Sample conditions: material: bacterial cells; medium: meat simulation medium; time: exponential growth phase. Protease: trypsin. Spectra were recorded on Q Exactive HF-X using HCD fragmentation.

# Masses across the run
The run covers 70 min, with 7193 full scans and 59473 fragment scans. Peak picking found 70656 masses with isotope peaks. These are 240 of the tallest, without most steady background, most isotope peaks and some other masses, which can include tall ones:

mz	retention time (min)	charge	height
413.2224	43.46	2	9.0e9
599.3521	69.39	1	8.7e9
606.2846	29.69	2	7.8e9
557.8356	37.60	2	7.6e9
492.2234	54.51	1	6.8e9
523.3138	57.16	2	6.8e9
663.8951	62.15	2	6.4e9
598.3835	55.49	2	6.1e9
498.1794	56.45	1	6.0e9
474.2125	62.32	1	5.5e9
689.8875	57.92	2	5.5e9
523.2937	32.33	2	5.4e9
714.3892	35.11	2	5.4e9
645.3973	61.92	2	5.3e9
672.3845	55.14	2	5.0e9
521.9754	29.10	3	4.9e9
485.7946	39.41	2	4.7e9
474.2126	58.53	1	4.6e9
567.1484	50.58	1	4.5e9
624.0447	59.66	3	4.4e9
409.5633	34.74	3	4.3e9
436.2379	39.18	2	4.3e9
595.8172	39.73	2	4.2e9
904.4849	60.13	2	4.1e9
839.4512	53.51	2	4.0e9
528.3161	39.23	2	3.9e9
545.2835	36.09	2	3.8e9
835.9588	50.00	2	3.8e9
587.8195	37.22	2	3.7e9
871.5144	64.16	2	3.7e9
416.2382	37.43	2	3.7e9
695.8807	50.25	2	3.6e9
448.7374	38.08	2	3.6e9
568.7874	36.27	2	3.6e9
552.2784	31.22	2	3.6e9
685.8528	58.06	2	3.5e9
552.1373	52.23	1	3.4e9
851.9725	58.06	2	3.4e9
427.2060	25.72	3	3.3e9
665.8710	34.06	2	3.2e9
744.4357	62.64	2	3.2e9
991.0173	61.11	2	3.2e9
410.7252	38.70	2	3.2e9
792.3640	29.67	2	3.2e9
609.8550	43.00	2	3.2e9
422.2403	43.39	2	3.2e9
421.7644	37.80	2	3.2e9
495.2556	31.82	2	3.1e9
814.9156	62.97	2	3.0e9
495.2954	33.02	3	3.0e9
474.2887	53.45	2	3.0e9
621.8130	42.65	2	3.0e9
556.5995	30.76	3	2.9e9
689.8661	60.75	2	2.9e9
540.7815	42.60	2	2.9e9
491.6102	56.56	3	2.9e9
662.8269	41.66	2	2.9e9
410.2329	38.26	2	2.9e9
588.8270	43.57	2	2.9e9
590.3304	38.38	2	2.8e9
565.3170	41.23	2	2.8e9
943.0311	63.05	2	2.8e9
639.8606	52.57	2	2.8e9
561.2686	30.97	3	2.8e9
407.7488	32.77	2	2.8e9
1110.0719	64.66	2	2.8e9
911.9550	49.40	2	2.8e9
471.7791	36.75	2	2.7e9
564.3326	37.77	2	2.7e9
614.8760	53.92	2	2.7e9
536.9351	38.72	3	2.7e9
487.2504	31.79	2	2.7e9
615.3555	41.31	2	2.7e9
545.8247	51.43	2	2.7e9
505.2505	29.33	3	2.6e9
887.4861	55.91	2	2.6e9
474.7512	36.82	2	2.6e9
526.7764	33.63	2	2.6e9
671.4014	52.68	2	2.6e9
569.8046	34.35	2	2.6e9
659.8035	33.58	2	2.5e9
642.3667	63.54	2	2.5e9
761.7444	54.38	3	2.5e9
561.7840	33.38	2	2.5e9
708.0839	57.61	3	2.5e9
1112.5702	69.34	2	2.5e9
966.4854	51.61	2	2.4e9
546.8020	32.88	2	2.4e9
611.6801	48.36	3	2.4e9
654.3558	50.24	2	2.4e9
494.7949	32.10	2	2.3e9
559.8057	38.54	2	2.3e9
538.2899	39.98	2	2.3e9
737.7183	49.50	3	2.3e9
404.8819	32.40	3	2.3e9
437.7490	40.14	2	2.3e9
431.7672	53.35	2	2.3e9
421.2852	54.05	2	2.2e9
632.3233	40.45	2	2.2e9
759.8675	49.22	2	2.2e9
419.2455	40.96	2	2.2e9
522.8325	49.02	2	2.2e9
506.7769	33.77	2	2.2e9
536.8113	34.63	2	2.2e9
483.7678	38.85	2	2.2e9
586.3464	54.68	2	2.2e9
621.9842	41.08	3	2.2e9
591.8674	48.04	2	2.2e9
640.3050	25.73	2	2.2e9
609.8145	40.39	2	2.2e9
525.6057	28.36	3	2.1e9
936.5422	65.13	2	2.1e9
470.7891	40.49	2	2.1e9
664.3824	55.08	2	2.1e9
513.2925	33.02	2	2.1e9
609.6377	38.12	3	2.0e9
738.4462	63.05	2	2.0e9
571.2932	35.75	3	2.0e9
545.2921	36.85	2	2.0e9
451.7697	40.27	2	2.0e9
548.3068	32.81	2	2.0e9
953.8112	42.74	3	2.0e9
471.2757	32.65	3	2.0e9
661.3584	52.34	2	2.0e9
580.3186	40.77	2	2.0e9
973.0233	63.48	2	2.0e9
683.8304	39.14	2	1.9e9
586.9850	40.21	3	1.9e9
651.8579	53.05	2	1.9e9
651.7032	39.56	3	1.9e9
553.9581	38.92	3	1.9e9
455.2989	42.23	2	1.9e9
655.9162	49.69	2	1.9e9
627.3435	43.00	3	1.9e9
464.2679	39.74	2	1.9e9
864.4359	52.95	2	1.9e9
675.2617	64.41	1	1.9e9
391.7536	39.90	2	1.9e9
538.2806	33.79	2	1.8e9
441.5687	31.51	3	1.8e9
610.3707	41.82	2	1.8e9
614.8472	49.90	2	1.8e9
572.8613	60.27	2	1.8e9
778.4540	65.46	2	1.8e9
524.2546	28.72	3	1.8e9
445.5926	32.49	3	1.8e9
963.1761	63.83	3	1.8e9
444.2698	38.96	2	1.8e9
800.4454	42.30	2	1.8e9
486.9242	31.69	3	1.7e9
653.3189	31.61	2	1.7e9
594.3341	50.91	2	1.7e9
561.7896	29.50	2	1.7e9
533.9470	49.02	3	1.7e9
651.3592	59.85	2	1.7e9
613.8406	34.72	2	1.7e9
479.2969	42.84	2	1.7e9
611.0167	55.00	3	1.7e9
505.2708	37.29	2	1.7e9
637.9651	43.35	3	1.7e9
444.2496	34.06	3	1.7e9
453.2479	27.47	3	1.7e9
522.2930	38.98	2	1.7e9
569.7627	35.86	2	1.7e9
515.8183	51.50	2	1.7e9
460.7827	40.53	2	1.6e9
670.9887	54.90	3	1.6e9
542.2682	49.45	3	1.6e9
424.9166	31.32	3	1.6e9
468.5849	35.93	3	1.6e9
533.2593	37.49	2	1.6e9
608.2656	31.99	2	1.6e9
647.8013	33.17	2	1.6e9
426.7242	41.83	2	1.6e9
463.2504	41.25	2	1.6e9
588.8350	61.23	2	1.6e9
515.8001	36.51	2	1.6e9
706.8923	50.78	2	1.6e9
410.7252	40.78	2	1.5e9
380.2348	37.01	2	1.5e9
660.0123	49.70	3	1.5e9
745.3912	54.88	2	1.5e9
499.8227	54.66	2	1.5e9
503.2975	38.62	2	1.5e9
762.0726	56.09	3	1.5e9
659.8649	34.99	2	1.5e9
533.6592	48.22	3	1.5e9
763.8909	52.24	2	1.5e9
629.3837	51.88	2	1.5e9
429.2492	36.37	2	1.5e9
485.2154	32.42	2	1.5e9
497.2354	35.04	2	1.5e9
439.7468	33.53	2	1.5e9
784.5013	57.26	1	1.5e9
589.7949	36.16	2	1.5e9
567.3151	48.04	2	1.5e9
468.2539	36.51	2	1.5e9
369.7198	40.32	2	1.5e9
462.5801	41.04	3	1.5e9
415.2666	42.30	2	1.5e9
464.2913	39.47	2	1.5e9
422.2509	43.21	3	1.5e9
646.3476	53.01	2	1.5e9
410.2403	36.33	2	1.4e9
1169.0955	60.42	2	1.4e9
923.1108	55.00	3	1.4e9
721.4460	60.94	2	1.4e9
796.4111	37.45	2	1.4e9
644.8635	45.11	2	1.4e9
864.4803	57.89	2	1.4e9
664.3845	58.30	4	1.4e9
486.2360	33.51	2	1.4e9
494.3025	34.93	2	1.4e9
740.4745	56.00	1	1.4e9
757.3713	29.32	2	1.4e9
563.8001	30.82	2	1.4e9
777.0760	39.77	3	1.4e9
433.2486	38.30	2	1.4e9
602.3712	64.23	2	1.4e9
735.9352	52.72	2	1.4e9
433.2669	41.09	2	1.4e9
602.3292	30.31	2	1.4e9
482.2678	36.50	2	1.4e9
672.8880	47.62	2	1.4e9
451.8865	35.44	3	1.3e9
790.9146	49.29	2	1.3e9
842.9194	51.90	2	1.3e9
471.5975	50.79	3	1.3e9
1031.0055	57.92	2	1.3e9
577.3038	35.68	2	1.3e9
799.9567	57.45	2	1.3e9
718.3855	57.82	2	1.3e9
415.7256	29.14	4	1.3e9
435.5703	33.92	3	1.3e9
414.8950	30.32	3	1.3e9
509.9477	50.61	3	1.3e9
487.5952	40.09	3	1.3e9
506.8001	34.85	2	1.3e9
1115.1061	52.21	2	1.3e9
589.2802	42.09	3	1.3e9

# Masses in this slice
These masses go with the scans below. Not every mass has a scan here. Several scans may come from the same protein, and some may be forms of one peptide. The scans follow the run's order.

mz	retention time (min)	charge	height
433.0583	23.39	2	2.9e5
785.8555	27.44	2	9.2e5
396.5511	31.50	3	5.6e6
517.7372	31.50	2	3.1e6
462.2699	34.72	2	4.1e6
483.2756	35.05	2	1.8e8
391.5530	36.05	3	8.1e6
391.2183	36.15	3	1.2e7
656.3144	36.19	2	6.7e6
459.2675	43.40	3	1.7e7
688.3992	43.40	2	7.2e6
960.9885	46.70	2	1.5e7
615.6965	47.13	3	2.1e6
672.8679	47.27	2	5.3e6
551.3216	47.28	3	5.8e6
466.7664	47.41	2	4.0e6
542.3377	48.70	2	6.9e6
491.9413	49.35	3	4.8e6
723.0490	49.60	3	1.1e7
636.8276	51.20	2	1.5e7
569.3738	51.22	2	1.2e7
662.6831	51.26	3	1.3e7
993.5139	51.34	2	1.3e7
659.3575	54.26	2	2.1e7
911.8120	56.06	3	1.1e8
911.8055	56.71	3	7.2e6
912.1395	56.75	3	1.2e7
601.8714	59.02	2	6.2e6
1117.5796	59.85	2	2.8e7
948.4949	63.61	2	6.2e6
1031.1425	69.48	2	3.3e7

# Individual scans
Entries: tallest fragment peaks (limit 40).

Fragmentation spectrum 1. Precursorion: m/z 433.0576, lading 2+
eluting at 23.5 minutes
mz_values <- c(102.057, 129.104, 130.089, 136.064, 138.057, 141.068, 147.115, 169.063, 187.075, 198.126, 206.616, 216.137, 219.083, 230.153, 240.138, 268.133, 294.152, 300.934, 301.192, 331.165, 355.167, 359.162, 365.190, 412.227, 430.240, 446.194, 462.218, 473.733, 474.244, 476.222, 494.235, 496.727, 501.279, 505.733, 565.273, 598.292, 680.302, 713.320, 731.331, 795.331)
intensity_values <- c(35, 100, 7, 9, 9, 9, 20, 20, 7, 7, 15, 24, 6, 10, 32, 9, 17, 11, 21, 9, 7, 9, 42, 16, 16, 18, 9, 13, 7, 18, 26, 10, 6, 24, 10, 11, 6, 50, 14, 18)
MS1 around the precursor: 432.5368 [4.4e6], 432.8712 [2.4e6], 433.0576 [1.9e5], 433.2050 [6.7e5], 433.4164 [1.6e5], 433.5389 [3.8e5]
Peak annotations: none made
Putative peptide: none found

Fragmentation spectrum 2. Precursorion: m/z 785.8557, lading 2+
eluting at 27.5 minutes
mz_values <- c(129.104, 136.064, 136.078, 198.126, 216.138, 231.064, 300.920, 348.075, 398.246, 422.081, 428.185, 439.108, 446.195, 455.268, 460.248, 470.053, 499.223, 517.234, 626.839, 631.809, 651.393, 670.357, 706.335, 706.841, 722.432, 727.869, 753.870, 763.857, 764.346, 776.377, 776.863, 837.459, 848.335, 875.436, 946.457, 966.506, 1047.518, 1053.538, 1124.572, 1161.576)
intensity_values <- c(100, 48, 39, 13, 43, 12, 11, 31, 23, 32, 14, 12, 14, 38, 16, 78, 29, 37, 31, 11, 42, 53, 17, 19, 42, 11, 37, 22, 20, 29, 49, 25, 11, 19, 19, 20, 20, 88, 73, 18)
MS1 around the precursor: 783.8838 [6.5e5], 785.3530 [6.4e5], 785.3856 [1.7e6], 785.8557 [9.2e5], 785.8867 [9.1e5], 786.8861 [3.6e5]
Peak annotations: none made
Putative peptide: no confident match

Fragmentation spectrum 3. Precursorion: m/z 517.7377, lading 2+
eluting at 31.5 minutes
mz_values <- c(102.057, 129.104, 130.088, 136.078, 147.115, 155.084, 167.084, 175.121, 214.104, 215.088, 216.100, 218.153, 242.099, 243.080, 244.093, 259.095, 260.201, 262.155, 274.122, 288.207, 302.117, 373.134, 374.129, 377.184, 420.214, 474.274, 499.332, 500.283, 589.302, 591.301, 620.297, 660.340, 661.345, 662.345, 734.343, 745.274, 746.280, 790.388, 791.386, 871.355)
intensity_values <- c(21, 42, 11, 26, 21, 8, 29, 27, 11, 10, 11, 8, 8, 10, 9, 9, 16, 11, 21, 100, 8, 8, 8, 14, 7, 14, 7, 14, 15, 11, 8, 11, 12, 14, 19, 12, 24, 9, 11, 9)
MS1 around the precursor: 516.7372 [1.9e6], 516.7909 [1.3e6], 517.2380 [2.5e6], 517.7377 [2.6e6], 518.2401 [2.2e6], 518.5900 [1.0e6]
Peak annotations: 147.12 y1+, 218.15 y2+, 420.21 y4+, 620.30 y6+, 734.34 y7+, 129.10 y1-H2O+, 130.09 y1-NH3+, 102.06 Imm-E
Putative peptide: NWNAESDAK (high)
From: Acetolactate synthase AlsS (CKN69_12080, A0A5F0MCT4)

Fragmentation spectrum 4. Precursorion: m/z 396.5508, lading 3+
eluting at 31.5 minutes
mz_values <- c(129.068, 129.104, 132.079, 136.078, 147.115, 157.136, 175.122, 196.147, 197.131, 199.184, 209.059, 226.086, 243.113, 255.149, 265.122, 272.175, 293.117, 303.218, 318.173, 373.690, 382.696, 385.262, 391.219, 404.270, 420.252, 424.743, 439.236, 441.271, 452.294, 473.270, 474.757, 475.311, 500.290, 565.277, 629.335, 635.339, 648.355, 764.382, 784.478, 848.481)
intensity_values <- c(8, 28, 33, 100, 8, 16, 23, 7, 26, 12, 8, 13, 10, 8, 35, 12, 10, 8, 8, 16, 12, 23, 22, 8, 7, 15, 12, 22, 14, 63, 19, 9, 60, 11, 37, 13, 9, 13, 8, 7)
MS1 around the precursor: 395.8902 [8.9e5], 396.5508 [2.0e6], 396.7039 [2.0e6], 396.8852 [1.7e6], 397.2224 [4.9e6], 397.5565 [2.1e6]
Peak annotations: 175.12 y1+, 303.22 y2+, 848.48 y7+, 424.74 y7++, 473.27 y8++, 243.11 b2+, 784.48 y7-CH4SO+, 441.27 y8-CH4SO++, 226.09 b2-NH3+
Putative peptide: NQPGDM(+15.99)LLKR (high)
From: Acetolactate synthase AlsS (CKN69_12080, A0A5F0MCT4)

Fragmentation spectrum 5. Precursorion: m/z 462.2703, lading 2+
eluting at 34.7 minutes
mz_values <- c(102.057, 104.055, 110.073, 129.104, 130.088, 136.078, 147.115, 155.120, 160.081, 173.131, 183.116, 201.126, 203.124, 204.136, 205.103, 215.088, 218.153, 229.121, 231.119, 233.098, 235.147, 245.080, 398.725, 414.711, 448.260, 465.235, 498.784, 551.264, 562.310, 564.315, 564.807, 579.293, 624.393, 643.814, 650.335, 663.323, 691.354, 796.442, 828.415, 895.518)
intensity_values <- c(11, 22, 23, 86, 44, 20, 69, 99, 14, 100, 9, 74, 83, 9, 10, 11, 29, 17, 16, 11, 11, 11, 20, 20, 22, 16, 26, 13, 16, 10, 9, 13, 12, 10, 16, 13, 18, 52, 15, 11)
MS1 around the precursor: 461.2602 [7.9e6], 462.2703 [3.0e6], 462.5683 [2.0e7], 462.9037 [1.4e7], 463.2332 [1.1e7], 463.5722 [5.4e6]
Peak annotations: none made
Putative peptide: not identified

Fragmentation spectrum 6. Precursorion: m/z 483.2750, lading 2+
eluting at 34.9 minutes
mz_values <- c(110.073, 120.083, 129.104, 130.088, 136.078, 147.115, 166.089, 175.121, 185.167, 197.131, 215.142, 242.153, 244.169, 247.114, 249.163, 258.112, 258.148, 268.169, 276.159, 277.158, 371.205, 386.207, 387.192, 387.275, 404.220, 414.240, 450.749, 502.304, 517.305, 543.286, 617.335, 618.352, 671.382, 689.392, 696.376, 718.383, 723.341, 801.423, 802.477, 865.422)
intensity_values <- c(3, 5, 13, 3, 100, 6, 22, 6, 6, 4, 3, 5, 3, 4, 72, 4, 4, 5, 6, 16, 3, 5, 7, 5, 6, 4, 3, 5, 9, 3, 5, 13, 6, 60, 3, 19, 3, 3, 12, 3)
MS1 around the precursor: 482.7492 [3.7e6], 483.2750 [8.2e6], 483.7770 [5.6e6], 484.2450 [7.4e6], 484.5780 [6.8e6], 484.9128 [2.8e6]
Peak annotations: 147.12 y1+, 276.16 y2+, 404.22 y3+, 517.31 y4+, 618.35 y5+, 689.39 y6+, 802.48 y7+, 277.16 b2+, 129.10 y1-H2O+, 130.09 y1-NH3+, 258.15 y2-H2O+, 386.21 y3-H2O+, 387.19 y3-NH3+, 671.38 y6-H2O+, 801.42 b7-H2O+, 249.16 a2+, 197.13 TL-H2O internal, 215.14 TL internal, 242.15 LQ internal, 258.11 QE internal, 414.24 ATLQ internal, 136.08 Imm-Y
Putative peptide: YLATLQEK (very high)
From: Acetolactate synthase AlsS (CKN69_12080, A0A5F0MCT4)
Likely also present: VM(+15.99)TDDVIR, charge 2, m/z 482.75; its peaks: 175.12 y1+, 247.11 b2+, 387.28 y3+, 502.30 y4+, 617.34 y5+, 718.38 y6+, 865.42 y7+

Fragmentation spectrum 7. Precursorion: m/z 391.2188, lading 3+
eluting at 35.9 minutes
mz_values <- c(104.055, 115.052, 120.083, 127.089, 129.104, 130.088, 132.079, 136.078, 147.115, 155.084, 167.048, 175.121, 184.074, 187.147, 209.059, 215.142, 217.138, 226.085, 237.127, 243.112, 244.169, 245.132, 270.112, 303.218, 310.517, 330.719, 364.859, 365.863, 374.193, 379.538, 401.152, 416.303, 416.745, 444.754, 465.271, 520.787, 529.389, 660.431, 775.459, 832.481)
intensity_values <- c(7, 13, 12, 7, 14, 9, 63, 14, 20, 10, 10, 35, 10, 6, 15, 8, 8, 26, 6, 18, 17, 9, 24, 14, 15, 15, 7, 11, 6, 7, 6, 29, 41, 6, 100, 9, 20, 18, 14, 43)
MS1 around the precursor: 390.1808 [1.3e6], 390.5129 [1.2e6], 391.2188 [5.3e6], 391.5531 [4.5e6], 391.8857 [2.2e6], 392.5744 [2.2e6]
Compared with scan 4, this peptide measures about 16.00 Da lighter. The peaks in common include scan 4's b2+, y1+ and y2+. Shifted by that mass, divided by the ion's charge: scan 4's y7+ to 832.48, y7++ to 416.75, y8++ to 465.27.
Peak annotations: 175.12 y1+, 303.22 y2+, 416.30 y3+, 529.39 y4+, 660.43 y5+, 330.72 y5++, 775.46 y6+, 832.48 y7+, 416.75 y7++, 465.27 y8++, 310.52 y8+++, 243.11 b2+, 520.79 y9-NH3++, 226.09 b2-NH3+, 127.09 PG-CO internal, 155.08 PG internal, 270.11 PGD internal, 401.15 PGDM internal, 104.06 Imm-M
Putative peptide: NQPGDMLLKR (very high)
From: Acetolactate synthase AlsS (CKN69_12080, A0A5F0MCT4)

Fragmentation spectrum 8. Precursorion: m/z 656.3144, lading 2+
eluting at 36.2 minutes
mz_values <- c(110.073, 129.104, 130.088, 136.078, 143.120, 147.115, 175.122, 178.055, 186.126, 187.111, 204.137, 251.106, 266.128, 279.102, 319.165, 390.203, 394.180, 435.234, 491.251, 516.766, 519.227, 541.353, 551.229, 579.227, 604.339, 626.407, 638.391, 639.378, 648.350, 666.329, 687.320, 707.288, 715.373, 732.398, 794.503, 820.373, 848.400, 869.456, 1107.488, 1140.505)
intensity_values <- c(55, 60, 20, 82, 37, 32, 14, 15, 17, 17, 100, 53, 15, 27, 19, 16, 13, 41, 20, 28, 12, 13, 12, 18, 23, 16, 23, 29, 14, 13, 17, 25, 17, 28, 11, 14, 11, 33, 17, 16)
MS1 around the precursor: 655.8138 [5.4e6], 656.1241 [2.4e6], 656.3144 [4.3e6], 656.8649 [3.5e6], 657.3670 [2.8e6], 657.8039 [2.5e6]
Peak annotations: 147.12 y1+, 204.14 y2+, 319.17 y3+, 390.20 y4+, 491.25 y5+, 604.34 y6+, 732.40 y7+, 869.46 y8+, 435.23 y8++, 516.77 y9++, 279.10 b2+, 579.23 b4+, 707.29 b5+, 820.37 b6+, 1107.49 b9+, 129.10 y1-H2O+, 130.09 y1-NH3+, 186.13 y2-H2O+, 187.11 y2-NH3+, 715.37 y7-NH3+, 251.11 a2+, 551.23 a4+, 266.13 HQ internal, 110.07 Imm-H, 136.08 Imm-Y
Putative peptide: DYYHQLTADGK isolated at M+1 (very high)
From: Uncharacterized methyltransferase CKN69_02735 (CKN69_02735, A0A2R8A493)

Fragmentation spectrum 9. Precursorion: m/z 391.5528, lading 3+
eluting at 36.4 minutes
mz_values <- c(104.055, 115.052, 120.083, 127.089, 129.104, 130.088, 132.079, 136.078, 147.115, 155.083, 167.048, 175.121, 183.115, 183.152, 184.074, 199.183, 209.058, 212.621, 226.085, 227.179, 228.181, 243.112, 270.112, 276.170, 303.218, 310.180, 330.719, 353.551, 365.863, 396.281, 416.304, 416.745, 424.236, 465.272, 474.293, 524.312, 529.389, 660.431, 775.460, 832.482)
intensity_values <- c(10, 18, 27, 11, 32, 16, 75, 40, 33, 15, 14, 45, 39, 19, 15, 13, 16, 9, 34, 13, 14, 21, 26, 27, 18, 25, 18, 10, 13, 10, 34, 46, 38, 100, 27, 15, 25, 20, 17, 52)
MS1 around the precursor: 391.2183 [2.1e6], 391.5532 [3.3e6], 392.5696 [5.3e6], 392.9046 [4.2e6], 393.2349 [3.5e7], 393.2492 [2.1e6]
Peak annotations: 175.12 y1+, 303.22 y2+, 416.30 y3+, 529.39 y4+, 660.43 y5+, 330.72 y5++, 775.46 y6+, 832.48 y7+, 416.75 y7++, 465.27 y8++, 243.11 b2+, 226.09 b2-NH3+, 127.09 PG-CO internal, 155.08 PG internal, 199.18 LL-CO internal, 227.18 LL internal, 270.11 PGD internal, 104.06 Imm-M
Putative peptide: NQPGDMLLKR isolated at M+1 (very high)
From: Acetolactate synthase AlsS (CKN69_12080, A0A5F0MCT4)

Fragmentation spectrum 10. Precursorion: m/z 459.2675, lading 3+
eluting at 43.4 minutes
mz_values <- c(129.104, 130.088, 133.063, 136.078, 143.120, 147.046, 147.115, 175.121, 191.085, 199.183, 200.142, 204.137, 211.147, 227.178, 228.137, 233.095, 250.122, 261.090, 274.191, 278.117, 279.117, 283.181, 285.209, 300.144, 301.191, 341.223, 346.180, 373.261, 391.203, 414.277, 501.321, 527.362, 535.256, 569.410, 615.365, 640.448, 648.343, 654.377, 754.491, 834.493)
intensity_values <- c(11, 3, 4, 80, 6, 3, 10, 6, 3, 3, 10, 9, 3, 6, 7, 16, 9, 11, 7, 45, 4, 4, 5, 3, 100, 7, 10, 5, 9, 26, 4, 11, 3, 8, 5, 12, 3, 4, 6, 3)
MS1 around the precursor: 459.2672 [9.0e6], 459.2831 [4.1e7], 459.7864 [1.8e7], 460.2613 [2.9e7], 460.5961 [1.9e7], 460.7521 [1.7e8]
Peak annotations: 175.12 y1+, 274.19 y2+, 373.26 y3+, 501.32 y4+, 615.37 y5+, 278.12 b2+, 535.26 b4+, 648.34 b5+, 261.09 b2-NH3+, 250.12 a2+, 341.22 ILN internal, 136.08 Imm-Y
Putative peptide: NYKEILNQVVR (very high)
From: Uncharacterized methyltransferase CKN69_02735 (CKN69_02735, A0A2R8A493)
Likely also present: YNIIIPGK, charge 2, m/z 459.28; its peaks: 147.12 y1+, 204.14 y2+, 301.19 y3+, 391.20 b3+, 414.28 y4+, 527.36 y5+, 640.45 y6+, 754.49 y7+

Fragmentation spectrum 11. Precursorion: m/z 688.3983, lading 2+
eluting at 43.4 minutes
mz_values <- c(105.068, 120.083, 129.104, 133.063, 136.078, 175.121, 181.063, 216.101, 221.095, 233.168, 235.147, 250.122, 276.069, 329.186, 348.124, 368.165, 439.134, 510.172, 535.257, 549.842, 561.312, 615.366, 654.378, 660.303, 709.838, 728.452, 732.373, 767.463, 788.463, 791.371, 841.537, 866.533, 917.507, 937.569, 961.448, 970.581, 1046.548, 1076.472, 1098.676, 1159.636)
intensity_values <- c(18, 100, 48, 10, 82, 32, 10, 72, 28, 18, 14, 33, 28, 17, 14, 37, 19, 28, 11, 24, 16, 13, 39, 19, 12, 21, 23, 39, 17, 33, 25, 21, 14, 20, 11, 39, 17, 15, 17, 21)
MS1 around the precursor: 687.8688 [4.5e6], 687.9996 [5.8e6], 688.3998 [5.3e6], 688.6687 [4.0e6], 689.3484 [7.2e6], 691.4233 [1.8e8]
Same neutral mass as scan 10, at another charge and at about the same time. Recurring here: scan 10's b4+, y1+ and y5+.
Peak annotations: 175.12 y1+, 615.37 y5+, 728.45 y6+, 841.54 y7+, 970.58 y8+, 1098.68 y9+, 549.84 y9++, 535.26 b4+, 250.12 a2+, 136.08 Imm-Y
Putative peptide: NYKEILNQVVR (very high)
From: Uncharacterized methyltransferase CKN69_02735 (CKN69_02735, A0A2R8A493)
Likely also present: YGFIYVDKDNDGNGTLDR, charge 3, m/z 688.00; its peaks: 221.10 b2+, 368.17 b3+, 732.37 y7+, 961.45 y9+, 1076.47 y10+

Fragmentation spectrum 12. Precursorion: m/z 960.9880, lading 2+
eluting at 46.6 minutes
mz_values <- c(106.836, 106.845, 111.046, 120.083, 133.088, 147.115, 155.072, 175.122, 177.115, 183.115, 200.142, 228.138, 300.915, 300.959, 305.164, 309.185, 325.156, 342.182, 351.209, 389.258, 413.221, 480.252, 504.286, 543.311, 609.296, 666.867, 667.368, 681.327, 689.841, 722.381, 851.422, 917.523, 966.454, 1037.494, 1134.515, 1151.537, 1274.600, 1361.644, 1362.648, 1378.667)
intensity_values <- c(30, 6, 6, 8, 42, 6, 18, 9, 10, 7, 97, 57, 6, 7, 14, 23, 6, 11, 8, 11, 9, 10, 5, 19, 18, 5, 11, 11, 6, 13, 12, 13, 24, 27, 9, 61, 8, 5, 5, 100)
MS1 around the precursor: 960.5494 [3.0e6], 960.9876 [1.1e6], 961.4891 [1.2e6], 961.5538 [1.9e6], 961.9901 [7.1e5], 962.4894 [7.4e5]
Peak annotations: none made
Putative peptide: not identified

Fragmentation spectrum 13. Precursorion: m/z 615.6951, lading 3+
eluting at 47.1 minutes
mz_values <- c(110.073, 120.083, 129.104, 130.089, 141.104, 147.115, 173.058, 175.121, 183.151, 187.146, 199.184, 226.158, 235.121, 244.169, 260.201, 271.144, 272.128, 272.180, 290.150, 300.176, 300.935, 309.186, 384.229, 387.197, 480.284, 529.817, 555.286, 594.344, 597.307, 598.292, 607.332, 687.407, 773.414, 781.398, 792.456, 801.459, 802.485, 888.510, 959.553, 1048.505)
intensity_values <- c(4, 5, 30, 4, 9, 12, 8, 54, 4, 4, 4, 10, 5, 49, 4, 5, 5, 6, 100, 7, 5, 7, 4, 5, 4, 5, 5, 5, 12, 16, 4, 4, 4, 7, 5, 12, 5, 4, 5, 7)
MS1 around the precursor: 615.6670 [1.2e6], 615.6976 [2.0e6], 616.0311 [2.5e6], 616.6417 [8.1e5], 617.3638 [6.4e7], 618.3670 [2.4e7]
Peak annotations: 147.12 y1+, 244.17 y2+, 226.16 b2+, 801.46 b15++, 130.09 y1-NH3+, 792.46 b15-H2O++, 110.07 Imm-H
Putative peptide: KPAILLLDEHTAALDPK (low)
From: ABC transporter ATP-binding protein (CKN69_10085, A0A7Z8CY70), if the peptide is right

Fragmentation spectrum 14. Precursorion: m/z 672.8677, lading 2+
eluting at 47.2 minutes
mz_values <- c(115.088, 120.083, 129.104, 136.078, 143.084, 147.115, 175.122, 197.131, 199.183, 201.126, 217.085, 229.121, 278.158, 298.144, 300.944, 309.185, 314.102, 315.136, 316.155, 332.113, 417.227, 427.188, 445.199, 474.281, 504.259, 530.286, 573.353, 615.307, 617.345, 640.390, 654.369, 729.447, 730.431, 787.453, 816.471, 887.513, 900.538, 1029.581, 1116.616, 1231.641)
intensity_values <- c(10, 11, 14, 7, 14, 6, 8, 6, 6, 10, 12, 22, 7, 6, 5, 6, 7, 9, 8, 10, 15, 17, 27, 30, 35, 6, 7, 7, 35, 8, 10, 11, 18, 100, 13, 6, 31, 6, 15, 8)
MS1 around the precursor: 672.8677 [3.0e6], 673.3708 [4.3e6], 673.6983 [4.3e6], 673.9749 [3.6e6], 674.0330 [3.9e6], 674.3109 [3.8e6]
Peak annotations: 175.12 y1+, 417.23 y4+, 504.26 y5+, 617.35 y6+, 730.43 y7+, 787.45 y8+, 900.54 y9+, 1029.58 y10+, 1116.62 y11+, 1231.64 y12+, 229.12 b2+, 316.16 b3+, 445.20 b4+, 615.31 b6+, 298.14 b3-H2O+, 427.19 b4-H2O+, 201.13 a2+, 217.09 SE internal, 314.10 DSE-H2O internal, 332.11 DSE internal
Putative peptide: IDSEIGLLSGGQR (very high)
From: ABC transporter ATP-binding protein (CKN69_10085, A0A7Z8CY70)
Likely also present: AAGDPIKGYEGAASGVVPVMK, charge 3, m/z 673.03; its peaks: 143.08 b2+, 147.12 y1+, 278.16 y2+, 315.14 b4+, 474.28 y4+, 573.35 y5+, 729.45 y7+, 816.47 y8+, 887.51 y9+

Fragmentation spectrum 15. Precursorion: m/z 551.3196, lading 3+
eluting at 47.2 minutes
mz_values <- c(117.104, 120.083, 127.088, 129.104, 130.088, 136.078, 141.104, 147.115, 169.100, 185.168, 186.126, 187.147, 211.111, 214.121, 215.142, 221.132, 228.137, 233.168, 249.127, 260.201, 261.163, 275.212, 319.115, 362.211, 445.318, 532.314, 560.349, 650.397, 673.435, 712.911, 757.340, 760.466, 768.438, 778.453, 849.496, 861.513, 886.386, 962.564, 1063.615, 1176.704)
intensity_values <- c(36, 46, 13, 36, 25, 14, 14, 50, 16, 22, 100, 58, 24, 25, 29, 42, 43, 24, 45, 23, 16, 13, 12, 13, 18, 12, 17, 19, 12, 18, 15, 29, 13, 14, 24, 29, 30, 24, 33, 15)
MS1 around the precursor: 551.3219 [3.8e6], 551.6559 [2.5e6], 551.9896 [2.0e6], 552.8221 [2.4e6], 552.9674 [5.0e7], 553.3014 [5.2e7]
Peak annotations: 147.12 y1+, 275.21 y2+, 445.32 y4+, 560.35 y5+, 673.44 y6+, 760.47 y7+, 861.51 y8+, 962.56 y9+, 1063.62 y10+, 532.31 y10++, 1176.70 y11+, 712.91 y13++, 228.14 b2+, 129.10 y1-H2O+, 130.09 y1-NH3+, 211.11 b2-NH3+, 362.21 TFL internal, 120.08 Imm-F
Putative peptide: VQTFLTTTSLDGIKK (very high)
From: DNA replication and repair protein RecF (recF, A0A2R8A4S7)

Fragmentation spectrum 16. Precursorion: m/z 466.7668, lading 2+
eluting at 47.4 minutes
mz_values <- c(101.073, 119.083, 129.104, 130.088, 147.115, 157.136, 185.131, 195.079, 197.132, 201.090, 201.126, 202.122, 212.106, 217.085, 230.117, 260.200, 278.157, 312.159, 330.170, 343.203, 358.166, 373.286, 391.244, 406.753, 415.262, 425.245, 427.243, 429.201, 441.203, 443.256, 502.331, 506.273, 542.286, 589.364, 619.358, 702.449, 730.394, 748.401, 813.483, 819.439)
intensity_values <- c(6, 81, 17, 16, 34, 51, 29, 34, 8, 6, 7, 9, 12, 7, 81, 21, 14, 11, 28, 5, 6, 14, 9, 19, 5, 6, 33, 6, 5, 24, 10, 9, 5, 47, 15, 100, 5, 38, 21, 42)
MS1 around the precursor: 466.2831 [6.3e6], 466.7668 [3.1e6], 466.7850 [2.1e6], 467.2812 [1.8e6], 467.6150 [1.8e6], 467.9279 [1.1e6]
Peak annotations: 147.12 y1+, 278.16 y2+, 391.24 y3+, 506.27 y4+, 619.36 y5+, 748.40 y6+, 819.44 y7+, 185.13 b2+, 542.29 b5+, 129.10 y1-H2O+, 130.09 y1-NH3+, 730.39 y6-H2O+, 157.14 a2+, 358.17 EID internal, 429.20 AEID internal
Putative peptide: LAEIDLMK (very high)
From: DNA replication and repair protein RecF (recF, A0A2R8A4S7)
Likely also present: TQLSELLK, charge 2, m/z 466.28; its peaks: 230.12 b2+, 260.20 y2+, 343.20 b3+, 373.29 y3+, 502.33 y4+, 589.36 y5+, 702.45 y6+

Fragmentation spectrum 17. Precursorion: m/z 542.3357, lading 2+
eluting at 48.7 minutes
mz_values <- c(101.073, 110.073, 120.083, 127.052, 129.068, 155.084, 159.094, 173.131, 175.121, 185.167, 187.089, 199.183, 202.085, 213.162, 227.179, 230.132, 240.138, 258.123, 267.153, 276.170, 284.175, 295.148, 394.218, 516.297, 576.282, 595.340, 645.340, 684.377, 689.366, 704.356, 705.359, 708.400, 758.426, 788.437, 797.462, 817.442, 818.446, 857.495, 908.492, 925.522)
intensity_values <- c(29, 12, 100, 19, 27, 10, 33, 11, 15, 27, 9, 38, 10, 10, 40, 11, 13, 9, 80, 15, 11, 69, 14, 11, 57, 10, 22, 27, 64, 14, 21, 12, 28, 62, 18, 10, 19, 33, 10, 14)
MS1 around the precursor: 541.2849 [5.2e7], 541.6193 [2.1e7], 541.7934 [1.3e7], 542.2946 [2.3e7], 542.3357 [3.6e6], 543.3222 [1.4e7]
Peak annotations: 175.12 y1+, 516.30 y4+, 645.34 y5+, 758.43 y6+, 857.50 y7+, 227.18 b2+, 199.18 a2+
Putative peptide: ILVIEINNR (very high)
From: NfeD family protein (MX635_03465, A0AAW8RAA7)
Likely also present: FFVLGNETR, charge 2, m/z 541.79; its peaks: 276.17 y2+, 295.15 b2+, 394.22 b3+, 576.28 y5+, 689.37 y6+, 788.44 y7+

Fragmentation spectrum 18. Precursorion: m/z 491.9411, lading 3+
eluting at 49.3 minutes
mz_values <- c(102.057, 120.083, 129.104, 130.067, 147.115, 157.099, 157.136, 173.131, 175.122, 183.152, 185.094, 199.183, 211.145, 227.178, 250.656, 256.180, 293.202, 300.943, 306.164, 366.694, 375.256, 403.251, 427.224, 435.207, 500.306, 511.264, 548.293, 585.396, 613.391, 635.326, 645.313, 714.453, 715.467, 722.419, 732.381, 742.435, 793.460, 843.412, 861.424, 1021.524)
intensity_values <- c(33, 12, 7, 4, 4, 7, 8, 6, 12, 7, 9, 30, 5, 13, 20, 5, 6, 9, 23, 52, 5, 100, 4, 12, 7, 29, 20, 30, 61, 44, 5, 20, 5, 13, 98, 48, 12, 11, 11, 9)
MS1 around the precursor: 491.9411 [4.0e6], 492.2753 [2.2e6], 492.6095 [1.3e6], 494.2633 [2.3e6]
Peak annotations: 175.12 y1+, 306.16 y2+, 435.21 y3+, 548.29 y4+, 635.33 y5+, 732.38 y6+, 366.69 y6++, 861.42 y7+, 256.18 b2+, 403.25 b3+, 500.31 b4+, 250.66 b4++, 613.39 b5+, 742.44 b6+, 843.41 y7-H2O+, 375.26 a3+, 585.40 a5+, 157.10 PS-CO internal, 183.15 PI-CO internal, 185.09 PS internal, 211.15 PI internal, 427.22 IEPS internal, 102.06 Imm-E, 120.08 Imm-F
Putative peptide: RVFPIEPSLEMR (very high)
From: Uncharacterized methyltransferase CKN69_02735 (CKN69_02735, A0A2R8A493)

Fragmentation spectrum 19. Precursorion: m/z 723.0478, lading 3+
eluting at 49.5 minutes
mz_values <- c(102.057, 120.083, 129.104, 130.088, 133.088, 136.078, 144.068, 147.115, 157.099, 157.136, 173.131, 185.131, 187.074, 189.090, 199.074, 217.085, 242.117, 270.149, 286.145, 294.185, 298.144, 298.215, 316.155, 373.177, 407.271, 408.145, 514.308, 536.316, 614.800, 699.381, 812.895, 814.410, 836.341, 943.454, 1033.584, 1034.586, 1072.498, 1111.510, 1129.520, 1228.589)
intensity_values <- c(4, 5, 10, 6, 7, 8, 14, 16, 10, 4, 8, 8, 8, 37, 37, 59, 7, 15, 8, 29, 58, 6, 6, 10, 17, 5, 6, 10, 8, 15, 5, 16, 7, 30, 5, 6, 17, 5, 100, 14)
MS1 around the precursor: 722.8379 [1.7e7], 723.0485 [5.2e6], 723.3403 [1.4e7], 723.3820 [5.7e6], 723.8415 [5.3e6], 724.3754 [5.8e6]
Peak annotations: none made
Putative peptide: not identified

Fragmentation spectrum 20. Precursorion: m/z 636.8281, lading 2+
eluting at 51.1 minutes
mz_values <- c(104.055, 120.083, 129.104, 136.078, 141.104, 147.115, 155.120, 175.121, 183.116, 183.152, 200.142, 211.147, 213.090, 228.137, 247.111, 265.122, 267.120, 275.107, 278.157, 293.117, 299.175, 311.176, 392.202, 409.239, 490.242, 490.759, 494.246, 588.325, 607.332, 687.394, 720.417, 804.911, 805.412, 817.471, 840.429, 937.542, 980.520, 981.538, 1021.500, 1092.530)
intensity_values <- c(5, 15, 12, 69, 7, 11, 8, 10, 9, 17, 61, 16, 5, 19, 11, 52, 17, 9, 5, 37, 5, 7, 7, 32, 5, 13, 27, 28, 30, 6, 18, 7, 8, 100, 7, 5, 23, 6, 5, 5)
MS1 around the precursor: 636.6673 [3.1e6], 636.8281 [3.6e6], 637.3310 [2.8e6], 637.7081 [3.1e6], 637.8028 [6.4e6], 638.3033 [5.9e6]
Peak annotations: 175.12 y1+, 494.25 y4+, 607.33 y5+, 720.42 y6+, 817.47 y7+, 409.24 y7++, 293.12 b2+, 275.11 b2-H2O+, 265.12 a2+, 183.15 PL-CO internal, 211.15 PL internal, 104.06 Imm-M, 136.08 Imm-Y
Putative peptide: EYYPLISTMR (very high)
From: Uncharacterized methyltransferase CKN69_02735 (CKN69_02735, A0A2R8A493)

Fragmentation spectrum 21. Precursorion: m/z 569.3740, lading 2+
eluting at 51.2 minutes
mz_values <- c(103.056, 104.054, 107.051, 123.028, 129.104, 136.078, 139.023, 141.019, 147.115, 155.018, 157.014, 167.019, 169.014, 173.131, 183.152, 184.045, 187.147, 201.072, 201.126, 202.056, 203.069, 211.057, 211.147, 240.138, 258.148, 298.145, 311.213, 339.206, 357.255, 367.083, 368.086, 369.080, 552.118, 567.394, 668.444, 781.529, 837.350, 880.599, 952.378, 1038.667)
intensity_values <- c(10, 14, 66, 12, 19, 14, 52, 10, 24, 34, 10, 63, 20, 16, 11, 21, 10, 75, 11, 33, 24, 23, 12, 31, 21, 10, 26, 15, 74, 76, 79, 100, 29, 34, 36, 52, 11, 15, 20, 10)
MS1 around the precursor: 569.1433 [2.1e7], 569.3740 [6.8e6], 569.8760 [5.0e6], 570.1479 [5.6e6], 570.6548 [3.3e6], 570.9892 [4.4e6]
Peak annotations: 147.12 y1+, 357.26 y3+, 567.39 y5+, 668.44 y6+, 781.53 y7+, 880.60 y8+, 1038.67 y10+, 258.15 b3+, 240.14 b3-H2O+, 339.21 b4-H2O+, 129.10 a2+
Putative peptide: VGTVITPIPLK (very high)
From: NfeD family protein (MX635_03465, A0AAW8RAA7)

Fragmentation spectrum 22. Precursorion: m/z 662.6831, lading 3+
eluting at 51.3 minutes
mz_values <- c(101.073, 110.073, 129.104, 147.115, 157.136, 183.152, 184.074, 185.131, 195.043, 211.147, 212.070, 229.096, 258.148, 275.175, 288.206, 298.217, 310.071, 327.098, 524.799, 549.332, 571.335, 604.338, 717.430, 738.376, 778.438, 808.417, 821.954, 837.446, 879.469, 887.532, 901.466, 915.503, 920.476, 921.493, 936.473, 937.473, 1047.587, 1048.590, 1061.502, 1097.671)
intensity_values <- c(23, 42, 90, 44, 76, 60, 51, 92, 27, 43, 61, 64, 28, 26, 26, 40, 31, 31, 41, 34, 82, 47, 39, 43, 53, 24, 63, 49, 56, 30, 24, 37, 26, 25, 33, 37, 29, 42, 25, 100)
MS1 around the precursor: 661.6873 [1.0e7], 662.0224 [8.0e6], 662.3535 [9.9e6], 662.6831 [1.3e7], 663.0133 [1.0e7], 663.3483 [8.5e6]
Peak annotations: 147.12 y1+, 275.18 y2+, 604.34 y5+, 717.43 y6+, 887.53 y8+, 1097.67 y10+, 778.44 y14++, 821.95 y15++, 879.47 y16++, 229.10 b2+, 129.10 y1-H2O+, 258.15 y2-NH3+, 212.07 b2-NH3+, 327.10 b3-NH3+, 101.07 Imm-Q, 110.07 Imm-H
Putative peptide: NNDSGYTHPLAVISELQK (high)
From: Acetolactate synthase AlsS (CKN69_12080, A0A5F0MCT4)

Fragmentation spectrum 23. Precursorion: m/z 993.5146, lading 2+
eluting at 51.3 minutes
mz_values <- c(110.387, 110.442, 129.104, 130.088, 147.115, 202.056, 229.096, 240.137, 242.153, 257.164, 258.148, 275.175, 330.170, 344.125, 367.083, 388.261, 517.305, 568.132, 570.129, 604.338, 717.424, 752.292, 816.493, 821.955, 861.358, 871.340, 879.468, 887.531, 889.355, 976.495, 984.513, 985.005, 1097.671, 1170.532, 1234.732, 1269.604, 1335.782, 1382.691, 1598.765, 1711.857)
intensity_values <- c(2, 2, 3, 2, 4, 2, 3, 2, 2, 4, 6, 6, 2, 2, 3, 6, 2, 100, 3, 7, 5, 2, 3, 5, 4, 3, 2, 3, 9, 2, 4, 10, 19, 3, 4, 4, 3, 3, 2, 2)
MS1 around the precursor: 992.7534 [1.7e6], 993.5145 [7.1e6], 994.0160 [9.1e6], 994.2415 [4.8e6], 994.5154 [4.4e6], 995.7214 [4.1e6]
Same neutral mass as scan 22, in a different charge state and at about the same time. Shared peaks include scan 22's y1+, y2+, y5+, y6+, y8+, y10+, y15++ and y16++.
Peak annotations: 147.12 y1+, 275.18 y2+, 388.26 y3+, 517.31 y4+, 604.34 y5+, 717.42 y6+, 816.49 y7+, 887.53 y8+, 1097.67 y10+, 1234.73 y11+, 1335.78 y12+, 821.96 y15++, 879.47 y16++, 229.10 b2+, 344.13 b3+, 752.29 b7+, 889.36 b8+, 1170.53 b11+, 1269.60 b12+, 1382.69 b13+, 1598.77 b15+, 1711.86 b16+, 129.10 y1-H2O+, 130.09 y1-NH3+, 257.16 y2-H2O+, 258.15 y2-NH3+, 871.34 b8-H2O+, 861.36 a8+, 984.51 precursor-H2O++, 985.01 precursor-NH3++, 242.15 LQ internal, 330.17 ISE internal
Putative peptide: NNDSGYTHPLAVISELQK (very high)
From: Acetolactate synthase AlsS (CKN69_12080, A0A5F0MCT4)

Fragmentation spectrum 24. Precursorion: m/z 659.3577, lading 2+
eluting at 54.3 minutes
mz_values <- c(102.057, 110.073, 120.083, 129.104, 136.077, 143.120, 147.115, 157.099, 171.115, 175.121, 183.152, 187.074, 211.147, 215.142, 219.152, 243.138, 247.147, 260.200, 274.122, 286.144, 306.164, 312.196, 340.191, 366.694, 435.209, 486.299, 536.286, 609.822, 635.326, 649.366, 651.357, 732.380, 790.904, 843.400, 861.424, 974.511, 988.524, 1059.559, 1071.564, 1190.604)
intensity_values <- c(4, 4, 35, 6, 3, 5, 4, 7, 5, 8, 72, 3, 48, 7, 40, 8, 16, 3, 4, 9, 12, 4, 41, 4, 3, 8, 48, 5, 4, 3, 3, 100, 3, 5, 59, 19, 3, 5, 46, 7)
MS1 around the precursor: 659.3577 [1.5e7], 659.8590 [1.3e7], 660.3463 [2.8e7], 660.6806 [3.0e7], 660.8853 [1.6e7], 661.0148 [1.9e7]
Relative to scan 18, this peptide measures about 156.10 Da lighter. Shared peaks include that scan's y1+, y2+, y3+, y5+, y6+, y6++ and y7+. Moved by the same mass: scan 18's b3+ to 247.15 (b2+ here).
Peak annotations: 175.12 y1+, 306.16 y2+, 435.21 y3+, 635.33 y5+, 732.38 y6+, 366.69 y6++, 861.42 y7+, 974.51 y8+, 1071.56 y9+, 536.29 y9++, 609.82 y10++, 247.15 b2+, 219.15 a2+, 183.15 PI-CO internal, 211.15 PI internal, 215.14 IE-CO internal, 243.14 IE internal, 340.19 PIE internal, 102.06 Imm-E, 120.08 Imm-F
Putative peptide: VFPIEPSLEMR (very high)
From: Uncharacterized methyltransferase CKN69_02735 (CKN69_02735, A0A2R8A493)
Likely also present: VGEIGSFVMATTHYPELK, charge 3, m/z 660.35; its peaks: 147.12 y1+, 157.10 b2+, 260.20 y2+, 286.14 b3+, 486.30 y4+, 649.37 y5+, 988.52 y8+, 1059.56 y9+, 1190.60 y10+

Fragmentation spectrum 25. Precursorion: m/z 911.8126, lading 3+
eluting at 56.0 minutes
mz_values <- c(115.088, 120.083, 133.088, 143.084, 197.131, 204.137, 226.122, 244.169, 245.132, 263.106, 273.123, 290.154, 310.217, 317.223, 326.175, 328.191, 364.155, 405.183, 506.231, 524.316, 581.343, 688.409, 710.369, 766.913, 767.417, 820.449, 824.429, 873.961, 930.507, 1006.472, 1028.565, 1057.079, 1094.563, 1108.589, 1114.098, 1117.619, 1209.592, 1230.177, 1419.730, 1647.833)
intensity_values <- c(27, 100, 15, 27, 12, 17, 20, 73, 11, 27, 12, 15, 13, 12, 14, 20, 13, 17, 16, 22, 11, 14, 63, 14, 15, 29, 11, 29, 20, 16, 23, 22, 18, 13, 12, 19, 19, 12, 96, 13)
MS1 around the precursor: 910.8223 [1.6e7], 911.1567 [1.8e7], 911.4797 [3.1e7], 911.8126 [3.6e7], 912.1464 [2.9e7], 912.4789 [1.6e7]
Peak annotations: 204.14 y2+, 317.22 y3+, 688.41 y6+, 1094.56 y9+, 1209.59 y10+, 1419.73 y12+, 710.37 y12++, 766.91 y13++, 1647.83 y14+, 824.43 y14++, 873.96 y15++, 930.51 y16++, 1028.57 y18++, 1057.08 y19++, 1114.10 y20++, 143.08 b2+, 290.15 b3+, 405.18 b4+, 506.23 b5+, 115.09 a2+, 197.13 PV internal, 263.11 FD internal, 273.12 TNG internal, 310.22 PVI internal, 326.18 DIP internal, 328.19 IVD internal, 364.16 FDT internal, 524.32 PVIVD internal, 120.08 Imm-F, 767.42 y13++ isotope
Putative peptide: AAFDTNGPVIVDIPIDYQDNKELGK isolated at M+1 (very high)
From: Acetolactate synthase AlsS (CKN69_12080, A0A5F0MCT4)

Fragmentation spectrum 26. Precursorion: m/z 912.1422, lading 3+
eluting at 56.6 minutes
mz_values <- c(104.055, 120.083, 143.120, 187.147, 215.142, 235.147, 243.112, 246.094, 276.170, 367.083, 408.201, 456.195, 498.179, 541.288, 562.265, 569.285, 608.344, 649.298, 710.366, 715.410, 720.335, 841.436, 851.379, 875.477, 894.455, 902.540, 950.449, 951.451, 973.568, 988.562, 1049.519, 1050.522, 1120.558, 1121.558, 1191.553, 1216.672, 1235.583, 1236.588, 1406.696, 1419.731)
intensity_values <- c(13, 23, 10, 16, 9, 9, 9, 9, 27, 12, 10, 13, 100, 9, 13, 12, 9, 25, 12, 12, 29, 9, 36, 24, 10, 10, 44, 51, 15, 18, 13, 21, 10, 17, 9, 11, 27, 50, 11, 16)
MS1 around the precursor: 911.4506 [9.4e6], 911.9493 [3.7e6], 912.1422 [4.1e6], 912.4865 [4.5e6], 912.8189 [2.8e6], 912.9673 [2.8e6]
Peak annotations: 1419.73 y12+, 710.37 y12++, 1191.55 y10-H2O+, 120.08 Imm-F
Putative peptide: AAFDTN(+0.98)GPVIVDIPIDYQDNKELGK isolated at M+1 (low); AAFDTNGPVIVDIPIDYQDNKELGK isolated at M+2 (very low)
The 1 Da shift has two readings: isotope or deamidation.
From: Acetolactate synthase AlsS (CKN69_12080, A0A5F0MCT4), if the peptide is right

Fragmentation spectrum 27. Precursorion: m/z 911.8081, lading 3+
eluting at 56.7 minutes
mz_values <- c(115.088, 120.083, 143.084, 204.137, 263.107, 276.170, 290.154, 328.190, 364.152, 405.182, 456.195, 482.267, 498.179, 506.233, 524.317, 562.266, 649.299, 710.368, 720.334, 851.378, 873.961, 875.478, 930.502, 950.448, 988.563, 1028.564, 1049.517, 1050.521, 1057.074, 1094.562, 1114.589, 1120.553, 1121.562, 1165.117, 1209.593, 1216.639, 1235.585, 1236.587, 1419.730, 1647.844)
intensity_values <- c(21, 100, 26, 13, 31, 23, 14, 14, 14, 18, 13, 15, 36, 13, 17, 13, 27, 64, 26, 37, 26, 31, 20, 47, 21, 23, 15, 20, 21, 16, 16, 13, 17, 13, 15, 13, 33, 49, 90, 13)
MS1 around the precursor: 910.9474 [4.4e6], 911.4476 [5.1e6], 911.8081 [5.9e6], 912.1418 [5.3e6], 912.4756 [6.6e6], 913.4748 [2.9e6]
Peak annotations: 204.14 y2+, 1094.56 y9+, 1209.59 y10+, 1419.73 y12+, 710.37 y12++, 1647.84 y14+, 873.96 y15++, 930.50 y16++, 1028.56 y18++, 1057.07 y19++, 1114.59 y20++, 1165.12 y21++, 143.08 b2+, 290.15 b3+, 405.18 b4+, 506.23 b5+, 115.09 a2+, 263.11 FD internal, 328.19 IVD internal, 524.32 PVIVD internal, 120.08 Imm-F
Putative peptide: AAFDTN(+0.98)GPVIVDIPIDYQDNKELGK (very high)
From: Acetolactate synthase AlsS (CKN69_12080, A0A5F0MCT4)

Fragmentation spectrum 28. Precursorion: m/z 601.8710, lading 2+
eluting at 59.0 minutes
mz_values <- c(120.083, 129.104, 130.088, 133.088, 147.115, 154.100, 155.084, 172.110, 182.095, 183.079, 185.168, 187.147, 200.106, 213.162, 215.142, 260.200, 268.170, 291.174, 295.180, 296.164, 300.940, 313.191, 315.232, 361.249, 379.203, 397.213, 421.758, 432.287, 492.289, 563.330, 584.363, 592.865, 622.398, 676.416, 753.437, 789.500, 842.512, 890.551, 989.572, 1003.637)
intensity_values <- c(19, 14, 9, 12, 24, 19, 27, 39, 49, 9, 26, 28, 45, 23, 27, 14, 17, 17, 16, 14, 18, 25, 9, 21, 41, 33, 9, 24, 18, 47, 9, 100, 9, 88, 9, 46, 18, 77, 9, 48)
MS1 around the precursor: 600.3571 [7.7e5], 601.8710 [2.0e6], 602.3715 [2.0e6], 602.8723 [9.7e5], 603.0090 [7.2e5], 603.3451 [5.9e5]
Peak annotations: 147.12 y1+, 260.20 y2+, 361.25 y3+, 432.29 y4+, 563.33 y5+, 676.42 y6+, 789.50 y7+, 890.55 y8+, 1003.64 y9+, 200.11 b2+, 313.19 b3+, 129.10 y1-H2O+, 130.09 y1-NH3+, 182.10 b2-H2O+, 183.08 b2-NH3+, 295.18 b3-H2O+, 296.16 b3-NH3+, 397.21 b4-NH3+, 622.40 b6-H2O+, 753.44 b7-H2O+, 172.11 a2+, 592.87 precursor-H2O++, 187.15 IT-CO internal, 215.14 IT internal
Putative peptide: QAITLLMATLK (very high)
From: ABC transporter ATP-binding protein (CKN69_10085, A0A7Z8CY70)

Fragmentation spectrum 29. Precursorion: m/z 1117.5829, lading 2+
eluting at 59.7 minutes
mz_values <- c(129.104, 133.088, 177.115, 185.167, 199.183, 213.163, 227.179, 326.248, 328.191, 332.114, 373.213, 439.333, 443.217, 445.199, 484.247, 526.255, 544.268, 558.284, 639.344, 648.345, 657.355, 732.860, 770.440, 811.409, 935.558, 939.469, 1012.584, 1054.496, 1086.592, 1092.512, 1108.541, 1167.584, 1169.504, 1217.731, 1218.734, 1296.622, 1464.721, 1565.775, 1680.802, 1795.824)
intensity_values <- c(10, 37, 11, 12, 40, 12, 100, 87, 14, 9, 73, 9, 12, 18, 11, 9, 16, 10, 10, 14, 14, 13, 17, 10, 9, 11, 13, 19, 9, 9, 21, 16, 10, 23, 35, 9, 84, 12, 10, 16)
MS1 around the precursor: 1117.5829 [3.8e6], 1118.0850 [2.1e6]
Peak annotations: 373.21 y3+, 648.35 y5+, 811.41 y6+, 939.47 y7+, 1054.50 y8+, 1167.58 y9+, 1296.62 y10+, 1464.72 y12+, 732.86 y12++, 1565.78 y13+, 1680.80 y14+, 1795.82 y15+, 227.18 b2+, 326.25 b3+, 439.33 b4+, 770.44 b7+, 129.10 y1-H2O+, 484.25 y4-NH3+, 199.18 a2+, 185.17 IV-CO internal, 213.16 IV internal, 328.19 VID internal, 332.11 DDT internal, 443.22 VIDD internal, 445.20 IDDT internal, 526.26 PAEID internal
Putative peptide: IIVIDDTPAEIDQYFQPEK (very high)
From: Acetolactate synthase AlsS (CKN69_12080, A0A5F0MCT4)

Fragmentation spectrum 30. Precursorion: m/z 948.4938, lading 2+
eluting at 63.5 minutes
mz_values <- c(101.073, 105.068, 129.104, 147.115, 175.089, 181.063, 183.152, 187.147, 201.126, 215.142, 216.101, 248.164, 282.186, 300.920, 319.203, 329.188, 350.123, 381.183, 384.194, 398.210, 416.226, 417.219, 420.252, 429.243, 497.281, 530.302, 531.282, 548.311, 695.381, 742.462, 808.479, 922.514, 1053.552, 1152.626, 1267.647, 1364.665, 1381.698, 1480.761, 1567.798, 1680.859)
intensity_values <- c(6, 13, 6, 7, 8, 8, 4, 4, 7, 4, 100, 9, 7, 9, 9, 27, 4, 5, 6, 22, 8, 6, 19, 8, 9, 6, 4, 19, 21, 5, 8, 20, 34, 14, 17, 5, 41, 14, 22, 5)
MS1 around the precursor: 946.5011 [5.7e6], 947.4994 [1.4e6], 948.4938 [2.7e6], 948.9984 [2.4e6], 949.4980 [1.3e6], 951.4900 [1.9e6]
Peak annotations: 147.12 y1+, 248.16 y2+, 319.20 y3+, 420.25 y4+, 548.31 y5+, 695.38 y6+, 922.51 y8+, 1053.55 y9+, 1152.63 y10+, 1267.65 y11+, 1381.70 y12+, 1480.76 y13+, 1567.80 y14+, 216.10 b2+, 329.19 b3+, 129.10 y1-H2O+, 530.30 y5-H2O+, 531.28 y5-NH3+, 1364.67 y12-NH3+, 398.21 b4-H2O+, 497.28 b5-H2O+, 201.13 LS internal, 101.07 Imm-Q
Putative peptide: SQLSVNDVMNLFQTATK (very high)
From: ABC transporter ATP-binding protein (CKN69_10085, A0A7Z8CY70)

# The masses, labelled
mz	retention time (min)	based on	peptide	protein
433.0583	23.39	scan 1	no label	-
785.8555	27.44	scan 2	no label	-
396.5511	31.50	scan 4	NQPGDM(+15.99)LLKR	Acetolactate synthase AlsS (A0A5F0MCT4)
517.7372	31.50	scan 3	NWNAESDAK	Acetolactate synthase AlsS (A0A5F0MCT4)
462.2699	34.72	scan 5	no label	-
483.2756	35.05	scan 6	YLATLQEK	Acetolactate synthase AlsS (A0A5F0MCT4)
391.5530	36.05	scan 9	NQPGDMLLKR isolated at M+1	Acetolactate synthase AlsS (A0A5F0MCT4)
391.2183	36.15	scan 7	NQPGDMLLKR	Acetolactate synthase AlsS (A0A5F0MCT4)
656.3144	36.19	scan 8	DYYHQLTADGK isolated at M+1	Uncharacterized methyltransferase CKN69_02735 (A0A2R8A493)
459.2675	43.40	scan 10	NYKEILNQVVR	Uncharacterized methyltransferase CKN69_02735 (A0A2R8A493)
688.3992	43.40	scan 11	NYKEILNQVVR	Uncharacterized methyltransferase CKN69_02735 (A0A2R8A493)
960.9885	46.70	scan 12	no label	-
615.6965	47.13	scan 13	KPAILLLDEHTAALDPK (uncertain)	ABC transporter ATP-binding protein (A0A7Z8CY70), if the peptide is right
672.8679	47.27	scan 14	IDSEIGLLSGGQR	ABC transporter ATP-binding protein (A0A7Z8CY70)
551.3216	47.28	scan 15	VQTFLTTTSLDGIKK	recF
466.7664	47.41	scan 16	LAEIDLMK	recF
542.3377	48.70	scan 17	ILVIEINNR	NfeD family protein (A0AAW8RAA7)
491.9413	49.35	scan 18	RVFPIEPSLEMR	Uncharacterized methyltransferase CKN69_02735 (A0A2R8A493)
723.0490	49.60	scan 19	no label	-
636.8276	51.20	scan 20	EYYPLISTMR	Uncharacterized methyltransferase CKN69_02735 (A0A2R8A493)
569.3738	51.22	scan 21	VGTVITPIPLK	NfeD family protein (A0AAW8RAA7)
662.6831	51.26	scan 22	NNDSGYTHPLAVISELQK	Acetolactate synthase AlsS (A0A5F0MCT4)
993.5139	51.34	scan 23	NNDSGYTHPLAVISELQK	Acetolactate synthase AlsS (A0A5F0MCT4)
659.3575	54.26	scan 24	VFPIEPSLEMR	Uncharacterized methyltransferase CKN69_02735 (A0A2R8A493)
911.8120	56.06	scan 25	AAFDTNGPVIVDIPIDYQDNKELGK isolated at M+1	Acetolactate synthase AlsS (A0A5F0MCT4)
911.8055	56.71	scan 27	AAFDTN(+0.98)GPVIVDIPIDYQDNKELGK	Acetolactate synthase AlsS (A0A5F0MCT4)
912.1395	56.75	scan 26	AAFDTN(+0.98)GPVIVDIPIDYQDNKELGK isolated at M+1 (only a guess)	Acetolactate synthase AlsS (A0A5F0MCT4), if the peptide is right
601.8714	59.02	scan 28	QAITLLMATLK	ABC transporter ATP-binding protein (A0A7Z8CY70)
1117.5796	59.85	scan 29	IIVIDDTPAEIDQYFQPEK	Acetolactate synthase AlsS (A0A5F0MCT4)
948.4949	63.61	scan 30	SQLSVNDVMNLFQTATK	ABC transporter ATP-binding protein (A0A7Z8CY70)
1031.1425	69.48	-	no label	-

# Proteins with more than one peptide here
- Scans 3, 4, 6, 7, 9, 22, 23, 25, 27 and 29: 6 peptides of Acetolactate synthase AlsS (CKN69_12080, A0A5F0MCT4). These scans cover residues 260-269, 287-314, 343-350, 360-377 and 522-546 of its 554 residues. Scan 26 may belong here too.
- Scans 8, 10, 11, 18, 20 and 24: 5 peptides of Uncharacterized methyltransferase CKN69_02735 (CKN69_02735, A0A2R8A493). These scans cover residues 33-43, 69-80, 131-141 and 177-186 of its 212 residues.
- Scans 14, 28 and 30: 3 peptides of ABC transporter ATP-binding protein (CKN69_10085, A0A7Z8CY70). These scans cover residues 146-169 and 241-257 of its 269 residues. Scan 13 may belong here too.
- Scans 15 and 16: 2 peptides of DNA replication and repair protein RecF (recF, A0A2R8A4S7). These scans cover residues 297-304 and 338-352 of its 373 residues.
- Scans 17 and 21: 2 peptides of NfeD family protein (MX635_03465, A0AAW8RAA7). These scans cover residues 109-119 and 152-160 of its 171 residues.